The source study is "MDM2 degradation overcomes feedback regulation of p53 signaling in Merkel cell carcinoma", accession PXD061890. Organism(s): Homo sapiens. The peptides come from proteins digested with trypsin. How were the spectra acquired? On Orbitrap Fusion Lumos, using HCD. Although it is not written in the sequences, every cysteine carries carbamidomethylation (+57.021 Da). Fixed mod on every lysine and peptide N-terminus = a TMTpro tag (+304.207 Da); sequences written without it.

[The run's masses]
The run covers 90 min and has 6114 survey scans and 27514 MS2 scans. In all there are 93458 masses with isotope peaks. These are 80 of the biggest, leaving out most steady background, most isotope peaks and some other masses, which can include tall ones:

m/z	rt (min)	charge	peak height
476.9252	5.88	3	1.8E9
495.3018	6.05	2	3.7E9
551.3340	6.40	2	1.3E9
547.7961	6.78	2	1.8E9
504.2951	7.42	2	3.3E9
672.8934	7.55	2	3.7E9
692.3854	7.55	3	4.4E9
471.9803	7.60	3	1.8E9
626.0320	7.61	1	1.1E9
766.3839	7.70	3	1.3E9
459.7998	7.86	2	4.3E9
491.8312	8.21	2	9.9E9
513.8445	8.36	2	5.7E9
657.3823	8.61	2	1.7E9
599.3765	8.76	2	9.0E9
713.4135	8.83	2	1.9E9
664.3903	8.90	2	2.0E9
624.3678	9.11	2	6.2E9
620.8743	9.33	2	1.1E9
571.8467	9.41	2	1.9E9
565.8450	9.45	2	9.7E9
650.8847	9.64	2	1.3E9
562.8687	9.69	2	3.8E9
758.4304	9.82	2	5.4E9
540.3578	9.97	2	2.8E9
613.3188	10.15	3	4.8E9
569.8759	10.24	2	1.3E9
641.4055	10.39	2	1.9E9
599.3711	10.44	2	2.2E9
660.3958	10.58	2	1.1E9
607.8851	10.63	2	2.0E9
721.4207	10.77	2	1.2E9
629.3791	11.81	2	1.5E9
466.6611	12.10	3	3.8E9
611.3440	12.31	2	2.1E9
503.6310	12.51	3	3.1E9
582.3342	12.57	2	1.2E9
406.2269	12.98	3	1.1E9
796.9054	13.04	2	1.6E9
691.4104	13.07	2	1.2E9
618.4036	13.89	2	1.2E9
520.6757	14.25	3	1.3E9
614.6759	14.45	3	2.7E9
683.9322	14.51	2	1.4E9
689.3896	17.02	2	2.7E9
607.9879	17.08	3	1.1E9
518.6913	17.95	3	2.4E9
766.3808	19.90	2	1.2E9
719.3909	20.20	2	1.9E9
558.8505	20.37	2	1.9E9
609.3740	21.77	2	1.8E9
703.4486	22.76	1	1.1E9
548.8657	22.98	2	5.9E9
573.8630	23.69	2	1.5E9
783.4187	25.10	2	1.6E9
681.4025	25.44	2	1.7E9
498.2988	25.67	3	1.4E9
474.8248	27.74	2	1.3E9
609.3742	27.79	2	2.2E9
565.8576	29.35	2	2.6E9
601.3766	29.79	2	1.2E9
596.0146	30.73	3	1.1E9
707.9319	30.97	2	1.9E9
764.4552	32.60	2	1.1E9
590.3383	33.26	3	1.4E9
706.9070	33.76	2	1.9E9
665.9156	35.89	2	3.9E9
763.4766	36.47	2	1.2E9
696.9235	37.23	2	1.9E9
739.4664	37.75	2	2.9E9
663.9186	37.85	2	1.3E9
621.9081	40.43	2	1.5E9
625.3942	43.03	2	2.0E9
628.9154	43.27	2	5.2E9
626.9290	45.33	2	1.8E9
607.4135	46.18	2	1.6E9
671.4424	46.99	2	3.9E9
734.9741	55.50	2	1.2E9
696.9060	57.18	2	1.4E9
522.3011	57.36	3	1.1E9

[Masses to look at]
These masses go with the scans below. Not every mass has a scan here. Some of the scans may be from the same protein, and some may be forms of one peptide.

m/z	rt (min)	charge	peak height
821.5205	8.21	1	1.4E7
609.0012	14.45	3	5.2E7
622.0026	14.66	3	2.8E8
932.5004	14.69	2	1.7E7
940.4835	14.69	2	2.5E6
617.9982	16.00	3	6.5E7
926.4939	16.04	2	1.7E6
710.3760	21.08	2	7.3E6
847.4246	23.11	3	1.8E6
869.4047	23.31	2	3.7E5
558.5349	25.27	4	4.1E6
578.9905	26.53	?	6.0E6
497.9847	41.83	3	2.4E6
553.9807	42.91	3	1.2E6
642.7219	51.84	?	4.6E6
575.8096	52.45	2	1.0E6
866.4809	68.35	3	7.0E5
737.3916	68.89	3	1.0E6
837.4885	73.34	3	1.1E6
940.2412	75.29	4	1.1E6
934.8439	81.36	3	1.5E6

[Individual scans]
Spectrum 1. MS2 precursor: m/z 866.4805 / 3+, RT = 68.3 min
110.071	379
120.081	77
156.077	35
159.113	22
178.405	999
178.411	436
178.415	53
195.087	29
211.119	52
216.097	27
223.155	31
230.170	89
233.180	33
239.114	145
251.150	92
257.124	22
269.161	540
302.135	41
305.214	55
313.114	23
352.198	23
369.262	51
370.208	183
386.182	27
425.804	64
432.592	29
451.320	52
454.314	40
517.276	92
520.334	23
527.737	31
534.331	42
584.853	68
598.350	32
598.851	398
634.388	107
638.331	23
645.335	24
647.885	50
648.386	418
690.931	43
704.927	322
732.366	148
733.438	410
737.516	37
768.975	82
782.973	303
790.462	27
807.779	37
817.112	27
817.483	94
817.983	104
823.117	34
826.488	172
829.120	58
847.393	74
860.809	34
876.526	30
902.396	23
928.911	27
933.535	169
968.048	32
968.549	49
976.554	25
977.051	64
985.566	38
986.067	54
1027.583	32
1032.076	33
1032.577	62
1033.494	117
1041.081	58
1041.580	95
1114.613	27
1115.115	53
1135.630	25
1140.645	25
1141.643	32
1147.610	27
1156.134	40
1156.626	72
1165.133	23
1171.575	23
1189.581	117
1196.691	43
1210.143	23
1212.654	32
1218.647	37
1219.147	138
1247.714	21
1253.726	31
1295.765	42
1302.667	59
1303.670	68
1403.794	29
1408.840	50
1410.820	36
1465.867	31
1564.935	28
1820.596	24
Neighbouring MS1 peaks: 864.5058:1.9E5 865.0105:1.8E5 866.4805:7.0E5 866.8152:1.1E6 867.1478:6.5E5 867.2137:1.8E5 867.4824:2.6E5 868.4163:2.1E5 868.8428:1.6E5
Candidates, best first: {"KLGCEVLGVSVDSQFTHL": "confident"}
Annotated peaks: 110.071: imm(H) | 120.081: imm(F) | 211.119: TH-CO internal | 216.097: SQ internal | 239.114: TH internal | 251.150: y2-H2O | 269.161: y2 | 302.135: SVD internal | 305.214: tag ion | 352.198: y3-H2O | 369.262: b1++ | 370.208: y3 | 386.182: FTH internal | 425.804: b2++ | 454.314: b3++ | 517.276: y4 | 534.331: b4++ | 598.851: b5++ | 645.335: y5 | 648.386: b6++ | 704.927: b7++ | 732.366: y6 | 733.438: b8++ | 737.516: b1 | 782.973: b9++ | 817.483: b10-H2O++ | 817.983: b10-H2O++ isotope | 826.488: b10++ | 847.393: y7 | 860.809: prec-NH3+++ | 933.535: b12++ | 968.048: b13-H2O++ | 968.549: b13-H2O++ isotope | 977.051: b13++ | 1032.076: b14-H2O++ | 1032.577: b14-H2O++ isotope | 1033.494: y9 | 1041.081: b14++ | 1041.580: b14++ isotope | 1114.613: b15++ | 1115.115: b15++ isotope | 1156.134: b16-H2O++ | 1156.626: b16-NH3++ | 1165.133: b16++ | 1171.575: y11-H2O | 1189.581: y11 | 1196.691: b5 | 1295.765: b6 | 1302.667: y12 | 1303.670: y12 isotope | 1408.840: b7 | 1465.867: b8 | 1564.935: b9

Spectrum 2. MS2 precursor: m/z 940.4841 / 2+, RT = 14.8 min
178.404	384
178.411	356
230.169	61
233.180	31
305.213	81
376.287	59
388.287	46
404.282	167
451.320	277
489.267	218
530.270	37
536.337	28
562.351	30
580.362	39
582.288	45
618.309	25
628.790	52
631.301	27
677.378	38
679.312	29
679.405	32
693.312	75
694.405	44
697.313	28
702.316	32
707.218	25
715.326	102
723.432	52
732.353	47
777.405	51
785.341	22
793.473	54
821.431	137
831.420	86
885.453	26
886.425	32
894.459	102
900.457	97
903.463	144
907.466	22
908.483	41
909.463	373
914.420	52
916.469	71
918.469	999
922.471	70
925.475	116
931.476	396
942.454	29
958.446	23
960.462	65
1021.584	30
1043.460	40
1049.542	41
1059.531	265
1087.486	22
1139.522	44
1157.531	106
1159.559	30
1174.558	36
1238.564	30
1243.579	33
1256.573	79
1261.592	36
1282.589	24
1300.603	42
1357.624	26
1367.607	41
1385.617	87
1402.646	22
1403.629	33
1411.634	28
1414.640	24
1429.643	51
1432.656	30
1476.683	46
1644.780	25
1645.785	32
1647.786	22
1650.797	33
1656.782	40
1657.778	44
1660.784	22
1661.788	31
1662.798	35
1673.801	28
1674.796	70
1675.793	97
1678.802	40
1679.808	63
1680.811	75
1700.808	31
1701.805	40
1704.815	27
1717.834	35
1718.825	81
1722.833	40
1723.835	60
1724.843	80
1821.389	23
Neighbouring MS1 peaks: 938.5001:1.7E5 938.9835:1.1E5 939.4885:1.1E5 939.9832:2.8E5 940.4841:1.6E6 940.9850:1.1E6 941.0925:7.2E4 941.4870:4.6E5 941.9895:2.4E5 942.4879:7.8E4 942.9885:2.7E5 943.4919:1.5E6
Candidates, best first: {"VGGTSDVEVNEK with a calcium ion in place of two protons (+37.947 Da); the site is not settled": "probable"}
Annotated peaks: 305.213: tag ion | 376.287: a1 | 404.282: b1 | 451.320: y1 | 530.270: y6++ | 618.309: y2 | 631.301: y8++ | 715.326: y3-NH3 | 732.353: y3 | 821.431: b6 | 831.420: y4 | 931.476: prec-H2O++ | 942.454: y5-H2O | 960.462: y5 | 1049.542: b8 | 1059.531: y6 | 1157.531: y7-NH3 | 1174.558: y7 | 1243.579: y8-H2O | 1261.592: y8 | 1411.634: b11-H2O | 1429.643: b11 | 1476.683: y11

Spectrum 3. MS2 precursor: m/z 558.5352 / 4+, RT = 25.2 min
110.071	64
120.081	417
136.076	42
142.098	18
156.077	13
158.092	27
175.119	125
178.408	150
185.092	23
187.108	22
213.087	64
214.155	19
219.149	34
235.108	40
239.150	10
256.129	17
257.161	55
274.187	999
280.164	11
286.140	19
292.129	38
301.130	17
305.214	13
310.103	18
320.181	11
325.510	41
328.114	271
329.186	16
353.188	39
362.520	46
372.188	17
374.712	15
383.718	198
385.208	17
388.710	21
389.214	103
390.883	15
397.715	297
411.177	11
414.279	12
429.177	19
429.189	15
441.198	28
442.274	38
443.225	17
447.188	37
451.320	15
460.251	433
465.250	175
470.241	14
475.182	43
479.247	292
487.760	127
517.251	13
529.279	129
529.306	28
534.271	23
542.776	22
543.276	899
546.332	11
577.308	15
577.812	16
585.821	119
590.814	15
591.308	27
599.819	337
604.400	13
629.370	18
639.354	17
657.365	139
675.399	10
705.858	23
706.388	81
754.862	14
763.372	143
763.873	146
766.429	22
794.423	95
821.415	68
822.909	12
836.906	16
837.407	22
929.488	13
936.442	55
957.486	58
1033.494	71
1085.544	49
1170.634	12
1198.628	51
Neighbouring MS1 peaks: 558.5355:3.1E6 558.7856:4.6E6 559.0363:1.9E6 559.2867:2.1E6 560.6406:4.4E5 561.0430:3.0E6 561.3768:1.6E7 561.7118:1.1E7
Candidates, best first: {"HSQHYQIPDDFVADVR": "confident"}
Annotated peaks: 110.071: imm(H) | 120.081: imm(F) | 136.076: imm(Y) | 158.092: y1-NH3 | 175.119: y1 | 185.092: PD-CO internal | 213.087: PD internal | 257.161: y2-NH3 | 274.187: y2 | 280.164: y5++ | 286.140: VAD internal | 292.129: YQ internal | 301.130: HY internal | 305.214: tag ion | 320.181: b3-H2O++ | 328.114: PDD internal | 329.186: b3++ | 362.520: b6+++ | 372.188: y3-NH3 | 385.208: VADV internal | 388.710: b4-H2O++ | 389.214: y3 | 397.715: b4++ | 414.279: a1 | 429.189: QHY internal | 441.198: IPDD internal | 442.274: b1 | 443.225: y4-NH3 | 460.251: y4 | 470.241: b5-H2O++ | 475.182: PDDF internal | 479.247: b5++ | 517.251: y9++ | 529.306: b2 | 534.271: b6-H2O++ | 543.276: b6++ | 590.814: b7-H2O++ | 591.308: b7-NH3++ | 599.819: b7++ | 629.370: a3 | 639.354: b3-H2O | 657.365: b3 | 705.858: b9++ | 706.388: y6 | 754.862: b10-NH3++ | 763.372: b10++ | 763.873: b10++ isotope | 766.429: a4 | 794.423: b4 | 821.415: y7 | 836.906: b11++ | 837.407: b11++ isotope | 929.488: a5 | 936.442: y8 | 957.486: b5 | 1033.494: y9 | 1085.544: b6 | 1170.634: a7 | 1198.628: b7

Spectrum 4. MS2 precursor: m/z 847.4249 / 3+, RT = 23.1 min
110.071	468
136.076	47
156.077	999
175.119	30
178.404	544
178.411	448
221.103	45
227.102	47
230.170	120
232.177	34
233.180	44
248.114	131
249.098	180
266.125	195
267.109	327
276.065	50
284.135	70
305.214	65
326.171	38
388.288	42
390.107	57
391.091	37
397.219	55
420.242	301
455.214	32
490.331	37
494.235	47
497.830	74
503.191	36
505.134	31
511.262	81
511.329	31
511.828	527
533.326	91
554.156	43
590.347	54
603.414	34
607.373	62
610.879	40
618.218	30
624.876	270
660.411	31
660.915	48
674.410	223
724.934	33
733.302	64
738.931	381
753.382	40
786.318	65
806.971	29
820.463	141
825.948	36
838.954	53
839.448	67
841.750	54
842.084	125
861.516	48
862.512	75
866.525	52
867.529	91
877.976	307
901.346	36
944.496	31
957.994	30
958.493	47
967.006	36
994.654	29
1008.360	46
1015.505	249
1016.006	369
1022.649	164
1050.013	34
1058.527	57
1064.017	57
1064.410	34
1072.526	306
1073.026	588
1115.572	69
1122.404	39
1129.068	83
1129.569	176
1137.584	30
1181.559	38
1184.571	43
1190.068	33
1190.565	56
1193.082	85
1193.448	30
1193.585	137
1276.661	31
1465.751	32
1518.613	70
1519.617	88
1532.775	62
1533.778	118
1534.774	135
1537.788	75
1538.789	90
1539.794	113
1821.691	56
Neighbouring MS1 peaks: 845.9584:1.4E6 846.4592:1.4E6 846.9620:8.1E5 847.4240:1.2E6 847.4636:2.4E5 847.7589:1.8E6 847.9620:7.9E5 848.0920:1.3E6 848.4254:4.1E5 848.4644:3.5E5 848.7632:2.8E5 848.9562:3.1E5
Candidates, best first: {"DIGKPEVEYDCDNLQH": "confident"}
Annotated peaks: 110.071: imm(H) | 136.076: imm(Y) | 156.077: y1 | 227.102: PE internal | 266.125: y2-H2O | 267.109: y2-NH3 | 276.065: DC internal | 284.135: y2 | 305.214: tag ion | 326.171: PEV internal | 390.107: CDN internal | 391.091: DCD internal | 397.219: y3 | 420.242: b1 | 455.214: PEVE internal | 490.331: GK internal | 494.235: y4-NH3 | 503.191: CDNL internal | 505.134: DCDN internal | 511.262: y4 | 511.828: b4++ | 533.326: b2 | 554.156: YDCD internal | 590.347: b3 | 603.414: IGK internal | 624.876: b6++ | 674.410: b7++ | 733.302: PEVEYD internal | 738.931: b8++ | 786.318: y6 | 820.463: b9++ | 841.750: prec-NH3+++ | 842.084: prec-NH3+++ isotope | 877.976: b10++ | 901.346: y7 | 957.994: b11++ | 958.493: b11++ isotope | 994.654: a4 | 1015.505: b12++ | 1016.006: b12++ isotope | 1022.649: b4 | 1064.017: b13-NH3++ | 1064.410: y8 | 1072.526: b13++ | 1073.026: b13++ isotope | 1129.068: b14++ | 1129.569: b14++ isotope | 1193.448: y9 | 1518.613: y12 | 1519.617: y12 isotope

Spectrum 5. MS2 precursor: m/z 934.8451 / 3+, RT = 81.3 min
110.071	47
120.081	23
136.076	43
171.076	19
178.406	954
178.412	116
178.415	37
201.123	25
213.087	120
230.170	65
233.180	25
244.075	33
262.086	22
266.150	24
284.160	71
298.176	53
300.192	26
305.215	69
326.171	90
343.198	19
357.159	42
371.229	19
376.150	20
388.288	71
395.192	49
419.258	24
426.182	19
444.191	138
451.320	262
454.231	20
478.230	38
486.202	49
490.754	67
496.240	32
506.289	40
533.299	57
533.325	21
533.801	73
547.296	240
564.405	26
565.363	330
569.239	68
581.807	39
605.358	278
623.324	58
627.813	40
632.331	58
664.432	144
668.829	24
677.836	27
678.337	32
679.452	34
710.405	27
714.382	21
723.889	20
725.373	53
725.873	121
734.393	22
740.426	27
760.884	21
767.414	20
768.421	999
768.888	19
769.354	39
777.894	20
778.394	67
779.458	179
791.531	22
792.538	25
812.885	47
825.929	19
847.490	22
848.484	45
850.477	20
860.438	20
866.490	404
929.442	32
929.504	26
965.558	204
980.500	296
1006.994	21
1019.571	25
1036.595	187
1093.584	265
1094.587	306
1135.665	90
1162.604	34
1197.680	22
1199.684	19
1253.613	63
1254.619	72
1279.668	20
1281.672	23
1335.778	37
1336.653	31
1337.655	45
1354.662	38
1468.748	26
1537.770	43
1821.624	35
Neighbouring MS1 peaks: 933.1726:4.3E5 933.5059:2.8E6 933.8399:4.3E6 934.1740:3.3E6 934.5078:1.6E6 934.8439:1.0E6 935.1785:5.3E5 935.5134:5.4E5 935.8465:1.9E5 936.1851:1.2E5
Candidates, best first: {"GGSVYPDICTISLVAVSDVNK": "confident"}
Annotated peaks: 136.076: imm(Y) | 201.123: IS internal | 213.087: PD internal | 244.075: CT-H2O internal | 262.086: CT internal | 300.192: SLV internal | 305.215: tag ion | 326.171: PDI internal | 371.229: SLVA internal | 376.150: YPD internal | 419.258: b2 | 451.320: y1 | 486.202: PDIC internal | 506.289: b3 | 565.363: y2 | 605.358: b4 | 664.432: y3 | 740.426: a5 | 768.421: b5 | 779.458: y4 | 848.484: y5-H2O | 866.490: y5 | 965.558: y6 | 980.500: b7 | 1019.571: y7-NH3 | 1036.595: y7 | 1093.584: b8 | 1094.587: b8 isotope | 1135.665: y8 | 1253.613: b9 | 1254.619: b9 isotope | 1335.778: y10 | 1336.653: b10-H2O | 1337.655: b10-H2O isotope | 1354.662: b10

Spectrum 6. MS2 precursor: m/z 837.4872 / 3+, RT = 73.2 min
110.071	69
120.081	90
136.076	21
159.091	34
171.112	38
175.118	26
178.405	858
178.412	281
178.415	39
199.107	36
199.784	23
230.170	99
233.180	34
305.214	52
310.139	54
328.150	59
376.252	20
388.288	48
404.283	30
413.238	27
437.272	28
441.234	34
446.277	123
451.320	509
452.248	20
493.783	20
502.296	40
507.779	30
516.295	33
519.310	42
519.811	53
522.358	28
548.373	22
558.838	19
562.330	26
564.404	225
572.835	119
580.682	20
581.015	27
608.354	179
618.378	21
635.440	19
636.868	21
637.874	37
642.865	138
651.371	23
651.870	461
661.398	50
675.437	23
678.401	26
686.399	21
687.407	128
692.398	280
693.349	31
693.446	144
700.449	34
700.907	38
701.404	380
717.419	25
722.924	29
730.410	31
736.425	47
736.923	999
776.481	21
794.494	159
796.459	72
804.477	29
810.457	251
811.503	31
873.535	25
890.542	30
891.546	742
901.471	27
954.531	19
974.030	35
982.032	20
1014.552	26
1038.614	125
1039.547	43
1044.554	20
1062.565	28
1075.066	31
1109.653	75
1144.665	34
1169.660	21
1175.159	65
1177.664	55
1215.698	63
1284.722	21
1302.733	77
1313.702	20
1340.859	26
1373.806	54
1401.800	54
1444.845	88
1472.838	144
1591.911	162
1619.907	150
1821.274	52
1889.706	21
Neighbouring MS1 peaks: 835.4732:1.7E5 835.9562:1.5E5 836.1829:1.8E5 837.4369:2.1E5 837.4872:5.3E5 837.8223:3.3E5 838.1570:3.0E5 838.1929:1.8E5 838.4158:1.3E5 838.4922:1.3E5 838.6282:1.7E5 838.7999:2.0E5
Candidates, best first: {"VDRENILASVAFPTEIK": "confident"}
Annotated peaks: 120.081: imm(F) | 171.112: VA internal | 199.107: PT internal | 305.214: tag ion | 310.139: PTE-H2O internal | 328.150: PTE internal | 404.283: b1 | 437.272: y5-H2O++ | 441.234: PTEI internal | 446.277: y5++ | 451.320: y1 | 507.779: b6-NH3++ | 516.295: b6++ | 519.310: b2 | 519.811: y6++ | 564.404: y2 | 572.835: b7++ | 608.354: b8++ | 642.865: b9-H2O++ | 651.870: b9++ | 675.437: y3-H2O | 692.398: b10-H2O++ | 693.446: y3 | 701.404: b10++ | 736.923: b11++ | 776.481: y4-H2O | 794.494: y4 | 810.457: b12++ | 873.535: y5-H2O | 891.546: y5 | 901.471: b5-NH3 | 974.030: b15++ | 1014.552: b6-NH3 | 1038.614: y6 | 1109.653: y7 | 1144.665: b7 | 1215.698: b8 | 1284.722: b9-H2O | 1302.733: b9 | 1373.806: a10 | 1401.800: b10 | 1444.845: a11 | 1472.838: b11 | 1591.911: a12 | 1619.907: b12

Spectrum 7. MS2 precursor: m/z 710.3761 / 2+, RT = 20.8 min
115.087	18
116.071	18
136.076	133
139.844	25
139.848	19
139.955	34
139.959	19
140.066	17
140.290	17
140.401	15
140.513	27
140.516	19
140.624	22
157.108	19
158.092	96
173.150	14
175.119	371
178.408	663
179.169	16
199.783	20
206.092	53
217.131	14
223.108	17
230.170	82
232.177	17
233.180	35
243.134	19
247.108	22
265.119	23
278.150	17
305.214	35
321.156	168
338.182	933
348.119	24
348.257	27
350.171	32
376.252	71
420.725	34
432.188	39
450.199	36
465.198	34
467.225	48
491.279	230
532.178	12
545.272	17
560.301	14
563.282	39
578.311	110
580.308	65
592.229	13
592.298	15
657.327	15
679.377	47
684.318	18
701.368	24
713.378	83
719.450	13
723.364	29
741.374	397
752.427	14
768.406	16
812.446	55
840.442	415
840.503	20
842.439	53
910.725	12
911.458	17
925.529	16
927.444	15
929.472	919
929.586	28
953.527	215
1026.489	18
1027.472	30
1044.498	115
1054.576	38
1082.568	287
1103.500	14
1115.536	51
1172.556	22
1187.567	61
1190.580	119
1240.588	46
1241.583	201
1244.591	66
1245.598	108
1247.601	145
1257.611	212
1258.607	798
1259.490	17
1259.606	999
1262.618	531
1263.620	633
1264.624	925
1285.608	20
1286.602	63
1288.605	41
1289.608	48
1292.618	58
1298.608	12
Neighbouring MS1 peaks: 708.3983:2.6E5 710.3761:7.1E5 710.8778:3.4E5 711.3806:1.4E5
Candidates, best first: {"ADSYVLEYR": "confident"}
Annotated peaks: 136.076: imm(Y) | 157.108: y1-H2O | 158.092: y1-NH3 | 175.119: y1 | 243.134: LE internal | 305.214: tag ion | 321.156: y2-NH3 | 338.182: y2 | 348.257: a1 | 350.171: SYV internal | 376.252: b1 | 450.199: y3-NH3 | 465.198: DSYV internal | 467.225: y3 | 491.279: b2 | 560.301: b3-H2O | 563.282: y4-NH3 | 578.311: b3 | 580.308: y4 | 679.377: y5 | 701.368: prec-H2O++ | 713.378: a4 | 723.364: b4-H2O | 741.374: b4 | 812.446: a5 | 840.442: b5 | 842.439: y6 | 911.458: y7-H2O | 925.529: a6 | 929.472: y7 | 953.527: b6 | 1026.489: y8-H2O | 1027.472: y8-NH3 | 1044.498: y8 | 1054.576: a7 | 1082.568: b7

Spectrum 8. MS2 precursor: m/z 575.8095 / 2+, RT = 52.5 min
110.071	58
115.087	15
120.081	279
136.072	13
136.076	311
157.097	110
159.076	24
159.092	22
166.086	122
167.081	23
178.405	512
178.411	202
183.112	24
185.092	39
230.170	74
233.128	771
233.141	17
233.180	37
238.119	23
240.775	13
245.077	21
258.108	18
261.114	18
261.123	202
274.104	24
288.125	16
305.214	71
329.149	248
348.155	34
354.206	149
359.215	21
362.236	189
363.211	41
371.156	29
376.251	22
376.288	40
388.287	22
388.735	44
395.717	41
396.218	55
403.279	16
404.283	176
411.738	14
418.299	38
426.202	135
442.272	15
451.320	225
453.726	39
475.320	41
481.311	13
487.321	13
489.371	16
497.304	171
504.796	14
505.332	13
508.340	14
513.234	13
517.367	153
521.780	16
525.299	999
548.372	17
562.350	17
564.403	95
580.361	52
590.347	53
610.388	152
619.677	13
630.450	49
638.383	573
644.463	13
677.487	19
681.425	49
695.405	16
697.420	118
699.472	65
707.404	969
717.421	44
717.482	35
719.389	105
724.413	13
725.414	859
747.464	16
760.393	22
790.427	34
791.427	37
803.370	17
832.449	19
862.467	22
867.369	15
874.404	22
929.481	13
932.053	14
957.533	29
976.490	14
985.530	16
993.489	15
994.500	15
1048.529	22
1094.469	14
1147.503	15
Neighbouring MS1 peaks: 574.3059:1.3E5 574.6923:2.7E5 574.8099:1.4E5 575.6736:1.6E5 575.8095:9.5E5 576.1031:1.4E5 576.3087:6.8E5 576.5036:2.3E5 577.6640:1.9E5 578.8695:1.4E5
Candidates, best first: {"GYISPYF": "confident"}
Annotated peaks: 120.081: imm(F) | 136.076: imm(Y) | 157.097: SP-CO internal | 166.086: y1 | 167.081: SP-H2O internal | 185.092: SP internal | 233.128: PY-CO internal | 261.123: PY internal | 305.214: tag ion | 329.149: y2 | 348.155: SPY internal | 362.236: b1 | 426.202: y3 | 497.304: a2 | 513.234: y4 | 525.299: b2 | 610.388: a3 | 638.383: b3 | 697.420: a4 | 707.404: b4-H2O | 725.414: b4 | 957.533: a6 | 985.530: b6

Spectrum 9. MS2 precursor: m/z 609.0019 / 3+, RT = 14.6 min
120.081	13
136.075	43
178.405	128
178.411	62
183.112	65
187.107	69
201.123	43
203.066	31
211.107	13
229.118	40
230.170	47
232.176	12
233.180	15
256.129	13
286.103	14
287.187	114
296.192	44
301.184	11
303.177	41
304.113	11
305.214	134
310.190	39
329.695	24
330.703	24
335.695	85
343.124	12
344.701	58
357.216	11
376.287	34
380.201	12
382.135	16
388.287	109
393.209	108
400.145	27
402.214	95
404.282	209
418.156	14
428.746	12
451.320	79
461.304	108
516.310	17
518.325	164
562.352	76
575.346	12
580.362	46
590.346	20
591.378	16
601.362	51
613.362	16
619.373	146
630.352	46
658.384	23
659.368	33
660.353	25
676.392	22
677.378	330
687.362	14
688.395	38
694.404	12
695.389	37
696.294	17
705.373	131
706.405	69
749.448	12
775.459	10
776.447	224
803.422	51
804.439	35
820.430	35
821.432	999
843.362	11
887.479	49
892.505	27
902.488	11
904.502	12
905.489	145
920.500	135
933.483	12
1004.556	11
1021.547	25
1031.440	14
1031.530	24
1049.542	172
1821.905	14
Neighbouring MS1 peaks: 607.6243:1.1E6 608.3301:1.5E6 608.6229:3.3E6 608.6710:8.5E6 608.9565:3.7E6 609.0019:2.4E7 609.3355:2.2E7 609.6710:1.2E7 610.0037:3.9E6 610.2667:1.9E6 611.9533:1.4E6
Relative to scan 2, this peptide measures about 54.97 Da lighter. The peaks in common include that scan's b1, b6, b8 and y1. Moved by the same mass: scan 2's y3 to 677.378, y4 to 776.447, y5 to 905.489, y6 to 1004.556.
Candidates, best first: {"VGGTSDVEVN(-17.03)EK": "likely"}
Annotated peaks: 201.123: VE-CO internal | 203.066: SD internal | 211.107: VE-H2O internal | 229.118: VE internal | 286.103: TSD-H2O internal | 304.113: TSD internal | 305.214: tag ion | 376.287: a1 | 404.282: b1 | 451.320: y1 | 461.304: b2 | 518.325: b3 | 562.352: y2-H2O | 580.362: y2 | 591.378: a4 | 601.362: b4-H2O | 619.373: b4 | 659.368: y3-H2O | 660.353: y3-NH3 | 677.378: y3 | 688.395: b5-H2O | 706.405: b5 | 776.447: y4 | 803.422: b6-H2O | 821.432: b6 | 887.479: y5-H2O | 892.505: a7 | 902.488: b7-H2O | 905.489: y5 | 920.500: b7 | 1004.556: y6 | 1021.547: a8 | 1031.530: b8-H2O | 1049.542: b8

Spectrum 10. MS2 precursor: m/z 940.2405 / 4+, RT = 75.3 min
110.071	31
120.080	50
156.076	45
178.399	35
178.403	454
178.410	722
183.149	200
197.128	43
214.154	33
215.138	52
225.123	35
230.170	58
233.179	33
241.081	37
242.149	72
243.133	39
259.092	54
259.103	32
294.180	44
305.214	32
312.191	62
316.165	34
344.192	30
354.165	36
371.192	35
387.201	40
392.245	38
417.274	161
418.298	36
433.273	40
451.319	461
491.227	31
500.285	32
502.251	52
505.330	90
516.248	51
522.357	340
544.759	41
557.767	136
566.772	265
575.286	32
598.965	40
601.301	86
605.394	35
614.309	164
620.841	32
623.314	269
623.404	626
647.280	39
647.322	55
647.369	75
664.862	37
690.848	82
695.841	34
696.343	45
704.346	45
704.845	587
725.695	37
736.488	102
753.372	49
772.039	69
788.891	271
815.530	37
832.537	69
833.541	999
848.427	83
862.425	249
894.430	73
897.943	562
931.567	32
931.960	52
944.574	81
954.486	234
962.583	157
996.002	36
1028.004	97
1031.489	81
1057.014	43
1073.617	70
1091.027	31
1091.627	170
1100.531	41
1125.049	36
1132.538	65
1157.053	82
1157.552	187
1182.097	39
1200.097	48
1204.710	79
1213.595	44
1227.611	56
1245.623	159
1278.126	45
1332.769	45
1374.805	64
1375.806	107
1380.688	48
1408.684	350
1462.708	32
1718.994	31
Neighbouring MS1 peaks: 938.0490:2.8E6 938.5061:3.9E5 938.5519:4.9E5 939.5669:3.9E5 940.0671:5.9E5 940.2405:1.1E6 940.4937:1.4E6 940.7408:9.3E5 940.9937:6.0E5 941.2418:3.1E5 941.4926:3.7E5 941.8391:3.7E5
Candidates, best first: {"QVDCSHTLYPAFALM(+15.99)GSGGIQLEEPITAK": "confident"}
Annotated peaks: 110.071: imm(H) | 120.080: imm(F) | 197.128: TL-H2O internal | 214.154: IQ-CO internal | 215.138: TL internal | 225.123: LE-H2O internal | 241.081: EE-H2O internal | 242.149: IQ internal | 243.133: LE internal | 259.092: EE internal | 259.103: GSGG internal | 294.180: PIT-H2O internal | 305.214: tag ion | 312.191: PIT internal | 316.165: PAF internal | 371.192: QLE internal | 387.201: PAFA internal | 417.274: y5++ | 433.273: b1 | 451.319: y1 | 500.285: PAFAL internal | 505.330: y2-NH3 | 516.248: b6++ | 522.357: y2 | 557.767: b7-H2O++ | 566.772: b7++ | 605.394: y3-H2O | 614.309: b8-H2O++ | 623.314: b8++ | 623.404: y3 | 647.322: PAFALM(+15.99) internal | 647.369: b3 | 695.841: b9-H2O++ | 696.343: b9-H2O++ isotope | 704.845: b9++ | 736.488: y4 | 753.372: b10++ | 788.891: b11++ | 815.530: y5-H2O | 833.541: y5 | 862.425: b12++ | 894.430: b5 | 897.943: b13++ | 944.574: y6-H2O | 954.486: b14++ | 962.583: y6 | 1028.004: b15++ | 1031.489: b6 | 1073.617: y7-H2O | 1091.027: b17-H2O++ | 1091.627: y7 | 1132.538: b7 | 1157.053: b19++ | 1157.552: b19++ isotope | 1204.710: y8 | 1213.595: b20++ | 1227.611: b8-H2O | 1245.623: b8 | 1332.769: y9 | 1380.688: a9 | 1408.684: b9

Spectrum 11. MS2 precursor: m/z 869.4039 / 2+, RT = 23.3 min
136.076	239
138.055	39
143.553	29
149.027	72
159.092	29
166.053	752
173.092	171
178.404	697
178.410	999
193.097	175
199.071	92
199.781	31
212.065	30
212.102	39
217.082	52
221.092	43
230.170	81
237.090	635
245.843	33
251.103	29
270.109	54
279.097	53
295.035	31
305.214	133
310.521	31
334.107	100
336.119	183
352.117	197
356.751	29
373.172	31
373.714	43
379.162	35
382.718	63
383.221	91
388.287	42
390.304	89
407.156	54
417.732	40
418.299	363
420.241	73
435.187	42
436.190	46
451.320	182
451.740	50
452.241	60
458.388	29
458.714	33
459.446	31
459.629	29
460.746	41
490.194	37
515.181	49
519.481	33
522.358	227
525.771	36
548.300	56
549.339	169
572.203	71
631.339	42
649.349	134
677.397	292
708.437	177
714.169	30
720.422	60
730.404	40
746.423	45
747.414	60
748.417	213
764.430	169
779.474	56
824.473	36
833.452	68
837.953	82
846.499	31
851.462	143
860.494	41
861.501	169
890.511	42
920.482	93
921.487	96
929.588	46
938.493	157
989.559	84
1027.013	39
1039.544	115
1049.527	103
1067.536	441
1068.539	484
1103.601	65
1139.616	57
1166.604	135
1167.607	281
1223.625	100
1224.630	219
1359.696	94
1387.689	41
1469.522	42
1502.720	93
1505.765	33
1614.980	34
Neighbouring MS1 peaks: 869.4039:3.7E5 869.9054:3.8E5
Candidates, best first: {"IMQSSSEVGYDAM(+15.99)": "confident"}
Annotated peaks: 136.076: imm(Y) | 166.053: y1 | 173.092: y2-CH4SO | 237.090: y2 | 305.214: tag ion | 334.107: y3-H2O | 336.119: GYD internal | 352.117: y3 | 373.172: SEVG internal | 390.304: a1 | 407.156: GYDA internal | 418.299: b1 | 435.187: VGYD internal | 515.181: y4 | 549.339: b2 | 572.203: y5 | 677.397: b3 | 746.423: b4-H2O | 764.430: b4 | 833.452: b5-H2O | 851.462: b5 | 920.482: b6-H2O | 921.487: b6-H2O isotope | 938.493: b6 | 1039.544: a7 | 1049.527: b7-H2O | 1067.536: b7 | 1068.539: b7 isotope | 1166.604: b8 | 1223.625: b9

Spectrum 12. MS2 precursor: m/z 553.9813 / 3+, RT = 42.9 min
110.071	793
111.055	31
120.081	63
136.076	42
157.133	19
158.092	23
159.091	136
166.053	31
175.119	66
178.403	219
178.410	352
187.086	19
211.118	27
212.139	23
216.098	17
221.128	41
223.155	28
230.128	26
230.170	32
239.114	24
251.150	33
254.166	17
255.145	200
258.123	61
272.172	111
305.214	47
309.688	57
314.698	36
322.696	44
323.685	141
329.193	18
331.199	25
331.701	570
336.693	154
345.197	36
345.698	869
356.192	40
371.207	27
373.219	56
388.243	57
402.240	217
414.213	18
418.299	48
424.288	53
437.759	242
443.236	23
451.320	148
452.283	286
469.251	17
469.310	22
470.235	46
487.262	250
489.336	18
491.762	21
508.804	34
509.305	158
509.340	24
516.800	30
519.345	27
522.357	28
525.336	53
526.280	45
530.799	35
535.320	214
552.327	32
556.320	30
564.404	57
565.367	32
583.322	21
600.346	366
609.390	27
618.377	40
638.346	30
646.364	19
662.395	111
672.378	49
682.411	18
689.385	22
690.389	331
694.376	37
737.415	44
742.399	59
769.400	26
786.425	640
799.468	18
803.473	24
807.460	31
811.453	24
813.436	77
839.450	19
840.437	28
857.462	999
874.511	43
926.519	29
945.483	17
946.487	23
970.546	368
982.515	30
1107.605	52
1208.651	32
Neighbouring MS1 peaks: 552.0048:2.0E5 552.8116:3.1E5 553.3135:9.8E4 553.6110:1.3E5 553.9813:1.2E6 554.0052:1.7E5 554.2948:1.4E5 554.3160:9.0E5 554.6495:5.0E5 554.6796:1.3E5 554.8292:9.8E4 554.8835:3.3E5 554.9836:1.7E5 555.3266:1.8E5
Candidates, best first: {"FTHLAWINTPR": "confident"}
Annotated peaks: 110.071: imm(H) | 120.081: imm(F) | 158.092: y1-NH3 | 159.091: imm(W) | 175.119: y1 | 211.118: TH-CO internal | 216.098: NT internal | 223.155: HL-CO internal | 230.128: AW-CO internal | 239.114: TH internal | 251.150: HL internal | 255.145: y2-NH3 | 258.123: AW internal | 272.172: y2 | 305.214: tag ion | 336.693: b3-H2O++ | 345.698: b3++ | 356.192: y3-NH3 | 371.207: LAW internal | 373.219: y3 | 402.240: b4++ | 414.213: WIN internal | 424.288: a1 | 437.759: b5++ | 452.283: b1 | 469.251: y4-H2O | 470.235: y4-NH3 | 487.262: y4 | 525.336: a2 | 530.799: b6++ | 535.320: b2-H2O | 583.322: y5-NH3 | 600.346: y5 | 662.395: a3 | 672.378: b3-H2O | 690.389: b3 | 769.400: y6-NH3 | 786.425: y6 | 803.473: b4 | 839.450: y7-H2O | 840.437: y7-NH3 | 857.462: y7 | 874.511: b5 | 970.546: y8 | 1107.605: y9 | 1208.651: y10

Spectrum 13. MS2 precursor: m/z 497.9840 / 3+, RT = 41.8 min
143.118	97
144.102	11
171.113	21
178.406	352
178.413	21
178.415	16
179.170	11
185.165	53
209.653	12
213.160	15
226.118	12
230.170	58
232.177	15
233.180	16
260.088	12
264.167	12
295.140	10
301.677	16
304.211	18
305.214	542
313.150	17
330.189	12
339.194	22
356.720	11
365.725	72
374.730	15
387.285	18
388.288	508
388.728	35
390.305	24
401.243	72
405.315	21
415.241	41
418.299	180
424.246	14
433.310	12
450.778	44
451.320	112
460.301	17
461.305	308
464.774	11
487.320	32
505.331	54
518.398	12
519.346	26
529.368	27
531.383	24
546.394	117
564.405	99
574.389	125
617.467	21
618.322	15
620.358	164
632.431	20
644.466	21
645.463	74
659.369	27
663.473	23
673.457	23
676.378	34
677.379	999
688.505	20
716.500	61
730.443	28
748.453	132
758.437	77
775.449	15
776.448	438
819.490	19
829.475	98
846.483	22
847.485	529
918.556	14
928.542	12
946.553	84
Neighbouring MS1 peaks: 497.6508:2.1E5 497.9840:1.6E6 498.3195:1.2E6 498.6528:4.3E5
Candidates, best first: no reliable match

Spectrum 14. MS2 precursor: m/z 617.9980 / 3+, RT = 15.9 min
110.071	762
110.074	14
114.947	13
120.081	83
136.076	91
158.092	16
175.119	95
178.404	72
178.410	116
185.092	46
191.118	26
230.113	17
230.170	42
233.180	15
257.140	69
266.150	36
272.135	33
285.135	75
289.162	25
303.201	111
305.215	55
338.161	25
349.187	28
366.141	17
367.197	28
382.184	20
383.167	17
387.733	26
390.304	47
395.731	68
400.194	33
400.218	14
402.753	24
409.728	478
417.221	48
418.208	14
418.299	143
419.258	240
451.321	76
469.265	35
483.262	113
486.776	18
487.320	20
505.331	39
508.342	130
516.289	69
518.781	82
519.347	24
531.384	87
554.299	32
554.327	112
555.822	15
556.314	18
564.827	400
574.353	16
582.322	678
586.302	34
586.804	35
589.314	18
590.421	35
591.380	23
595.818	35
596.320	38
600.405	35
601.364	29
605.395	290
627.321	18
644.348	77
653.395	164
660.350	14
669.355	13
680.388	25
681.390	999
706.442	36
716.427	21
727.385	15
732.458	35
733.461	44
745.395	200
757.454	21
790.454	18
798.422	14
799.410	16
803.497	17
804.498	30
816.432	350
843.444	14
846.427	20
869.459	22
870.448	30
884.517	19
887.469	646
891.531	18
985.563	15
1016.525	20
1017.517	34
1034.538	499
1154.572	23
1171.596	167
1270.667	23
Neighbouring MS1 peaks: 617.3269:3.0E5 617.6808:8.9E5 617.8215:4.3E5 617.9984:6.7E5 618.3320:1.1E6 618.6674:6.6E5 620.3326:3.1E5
Candidates, best first: {"NYVHFAATQVQNR": "confident"}
Annotated peaks: 110.071: imm(H) | 120.081: imm(F) | 136.076: imm(Y) | 158.092: y1-NH3 | 175.119: y1 | 230.113: TQ internal | 257.140: HF-CO internal | 272.135: y2-NH3 | 285.135: HF internal | 289.162: y2 | 305.215: tag ion | 400.194: y3-NH3 | 400.218: ATQV internal | 409.728: b4++ | 417.221: y3 | 419.258: b1 | 483.262: b5++ | 516.289: y4 | 518.781: b6++ | 554.299: b7++ | 554.327: a2 | 582.322: b2 | 586.302: y10++ | 586.804: y10++ isotope | 595.818: b8-H2O++ | 596.320: b8-H2O++ isotope | 627.321: y5-NH3 | 644.348: y5 | 653.395: a3 | 681.390: b3 | 727.385: y6-H2O | 745.395: y6 | 798.422: y7-H2O | 799.410: y7-NH3 | 816.432: y7 | 869.459: y8-H2O | 870.448: y8-NH3 | 887.469: y8 | 1016.525: y9-H2O | 1017.517: y9-NH3 | 1034.538: y9 | 1154.572: y10-NH3 | 1171.596: y10 | 1270.667: y11

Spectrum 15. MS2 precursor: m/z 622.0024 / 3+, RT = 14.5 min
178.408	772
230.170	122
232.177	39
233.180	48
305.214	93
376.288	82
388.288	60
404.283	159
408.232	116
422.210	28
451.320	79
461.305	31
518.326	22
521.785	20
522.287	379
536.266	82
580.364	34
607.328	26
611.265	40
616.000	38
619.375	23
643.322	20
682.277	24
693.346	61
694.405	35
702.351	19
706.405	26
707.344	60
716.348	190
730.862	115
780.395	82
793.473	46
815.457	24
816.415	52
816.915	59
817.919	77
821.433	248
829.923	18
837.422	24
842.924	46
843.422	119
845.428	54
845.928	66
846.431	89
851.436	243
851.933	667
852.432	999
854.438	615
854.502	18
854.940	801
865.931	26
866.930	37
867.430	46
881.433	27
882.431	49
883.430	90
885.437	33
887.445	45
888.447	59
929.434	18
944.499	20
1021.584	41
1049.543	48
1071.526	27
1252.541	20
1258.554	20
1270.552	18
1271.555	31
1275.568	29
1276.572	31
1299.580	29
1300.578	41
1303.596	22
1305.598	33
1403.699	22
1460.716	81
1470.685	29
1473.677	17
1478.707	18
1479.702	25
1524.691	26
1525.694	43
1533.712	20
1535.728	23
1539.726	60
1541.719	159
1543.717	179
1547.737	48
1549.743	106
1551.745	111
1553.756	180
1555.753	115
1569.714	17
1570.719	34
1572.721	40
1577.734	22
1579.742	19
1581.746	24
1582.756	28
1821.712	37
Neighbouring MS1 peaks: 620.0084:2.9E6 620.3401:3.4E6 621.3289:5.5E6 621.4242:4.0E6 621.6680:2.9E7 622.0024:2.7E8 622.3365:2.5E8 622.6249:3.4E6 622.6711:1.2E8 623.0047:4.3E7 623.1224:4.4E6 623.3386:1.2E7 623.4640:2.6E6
Compared with scan 2, this peptide measures about 15.97 Da lighter. The peaks in common include that scan's b1, b6 and y1. Moved by the same mass, divided by the ion's charge: that scan's y5 to 944.499, y6++ to 522.287, y11 to 1460.716.
Candidates, best first: {"VGGTSDVEVNEK with a sodium ion in place of a proton (+21.982 Da); the site is not settled": "probable"}
Annotated peaks: 305.214: tag ion | 376.288: a1 | 404.283: b1 | 451.320: y1 | 461.305: b2 | 518.326: b3 | 522.287: y6++ | 580.364: y2 | 616.000: prec-H2O+++ | 619.375: b4 | 693.346: y10-H2O++ | 694.405: y3 | 702.351: y10++ | 706.405: b5 | 730.862: y11++ | 793.473: y4 | 821.433: b6 | 944.499: y5 | 1071.526: b8 | 1403.699: y10 | 1460.716: y11

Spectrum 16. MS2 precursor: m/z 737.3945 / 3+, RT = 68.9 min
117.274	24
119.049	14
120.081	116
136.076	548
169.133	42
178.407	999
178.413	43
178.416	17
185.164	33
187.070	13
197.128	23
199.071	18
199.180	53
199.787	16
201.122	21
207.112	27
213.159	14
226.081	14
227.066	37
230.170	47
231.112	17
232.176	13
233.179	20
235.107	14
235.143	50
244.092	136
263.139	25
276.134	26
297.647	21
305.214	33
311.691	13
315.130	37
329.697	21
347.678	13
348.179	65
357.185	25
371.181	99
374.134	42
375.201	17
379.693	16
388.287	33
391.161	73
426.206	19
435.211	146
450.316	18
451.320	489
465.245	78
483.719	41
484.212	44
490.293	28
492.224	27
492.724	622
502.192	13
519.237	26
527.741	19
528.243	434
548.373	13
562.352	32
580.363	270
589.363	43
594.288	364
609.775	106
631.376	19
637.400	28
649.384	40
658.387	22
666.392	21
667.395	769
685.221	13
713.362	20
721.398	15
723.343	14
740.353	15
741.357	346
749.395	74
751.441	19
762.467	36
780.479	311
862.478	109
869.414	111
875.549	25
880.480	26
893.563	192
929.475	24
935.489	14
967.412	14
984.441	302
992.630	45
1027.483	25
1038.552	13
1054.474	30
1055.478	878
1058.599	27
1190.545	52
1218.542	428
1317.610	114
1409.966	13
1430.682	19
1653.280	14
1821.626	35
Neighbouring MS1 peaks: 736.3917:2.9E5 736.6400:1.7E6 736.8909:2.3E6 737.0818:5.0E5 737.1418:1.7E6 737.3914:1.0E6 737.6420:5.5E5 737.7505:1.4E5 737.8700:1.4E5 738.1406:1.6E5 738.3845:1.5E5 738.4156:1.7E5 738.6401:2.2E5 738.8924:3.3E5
Candidates, best first: {"CEFQDAYVLLSEK": "confident"}
Annotated peaks: 120.081: imm(F) | 136.076: imm(Y) | 185.164: VL-CO internal | 187.070: DA internal | 201.122: LS internal | 207.112: AY-CO internal | 213.159: VL internal | 235.107: AY internal | 235.143: YV-CO internal | 244.092: QD internal | 263.139: YV internal | 276.134: FQ internal | 305.214: tag ion | 315.130: QDA internal | 391.161: FQD internal | 451.320: y1 | 465.245: b1 | 562.352: y2-H2O | 580.363: y2 | 594.288: b2 | 649.384: y3-H2O | 667.395: y3 | 713.362: a3 | 723.343: b3-H2O | 741.357: b3 | 762.467: y4-H2O | 780.479: y4 | 869.414: b4 | 875.549: y5-H2O | 893.563: y5 | 967.412: b5-NH3 | 984.441: b5 | 992.630: y6 | 1027.483: a6 | 1055.478: b6 | 1190.545: a7 | 1218.542: b7 | 1317.610: b8 | 1430.682: b9

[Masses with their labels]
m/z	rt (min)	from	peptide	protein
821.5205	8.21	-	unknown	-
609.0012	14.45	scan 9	VGGTSDVEVN(-17.03)EK (uncertain)	HSPD1, if the peptide is right
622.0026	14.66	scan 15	VGGTSDVEVNEK plus a sodium ion in place of a proton (+21.982 Da), site not determined	HSPD1
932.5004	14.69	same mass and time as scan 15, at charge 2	VGGTSDVEVNEK plus a sodium ion in place of a proton (+21.982 Da), site not determined	HSPD1
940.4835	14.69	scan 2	VGGTSDVEVNEK, carrying a calcium ion in place of two protons (+37.947 Da) at an undetermined site	HSPD1
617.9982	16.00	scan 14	NYVHFAATQVQNR	TRIM33
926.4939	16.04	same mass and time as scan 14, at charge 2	NYVHFAATQVQNR	TRIM33
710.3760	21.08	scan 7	ADSYVLEYR	TRIM36
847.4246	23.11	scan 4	DIGKPEVEYDCDNLQH	TRIM33
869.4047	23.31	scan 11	IMQSSSEVGYDAM(+15.99)	HSPD1
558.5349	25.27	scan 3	HSQHYQIPDDFVADVR	TRIM33
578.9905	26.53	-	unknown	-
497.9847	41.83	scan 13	unknown	-
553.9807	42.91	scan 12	FTHLAWINTPR	PRDX2 (or a close relative)
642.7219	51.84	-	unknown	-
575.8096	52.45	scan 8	GYISPYF	HSPD1
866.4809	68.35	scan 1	KLGCEVLGVSVDSQFTHL	PRDX2
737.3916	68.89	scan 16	CEFQDAYVLLSEK	HSPD1
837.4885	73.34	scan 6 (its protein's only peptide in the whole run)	VDRENILASVAFPTEIK	C7orf25 (rests on one peptide)
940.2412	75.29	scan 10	QVDCSHTLYPAFALM(+15.99)GSGGIQLEEPITAK	TRIM36
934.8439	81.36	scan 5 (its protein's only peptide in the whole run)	GGSVYPDICTISLVAVSDVNK	PRMT3 (rests on one peptide)

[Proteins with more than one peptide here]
- Scans 1 and 12: 2 peptides of Peroxiredoxin-2 (PRDX2, P32119). These scans cover residues 67-91 of its 198 residues. 1 of the peptides could also come from a close relative.
- Scans 2, 8, 11, 15 and 16: 4 peptides of 60 kDa heat shock protein, mitochondrial (HSPD1, P10809). These scans cover residues 222-228, 237-249, 406-417 and 494-506 of its 573 residues. Scan 9 may belong here too.
- Scans 3, 4 and 14: 3 peptides of E3 ubiquitin-protein ligase TRIM33 (TRIM33, Q9UPN9). These scans cover residues 335-347, 933-948 and 1014-1029 of its 1127 residues.
- Scans 7 and 10: 2 peptides of E3 ubiquitin-protein ligase TRIM36 (TRIM36, Q9NQ86). These scans cover residues 445-453 and 692-720 of its 728 residues.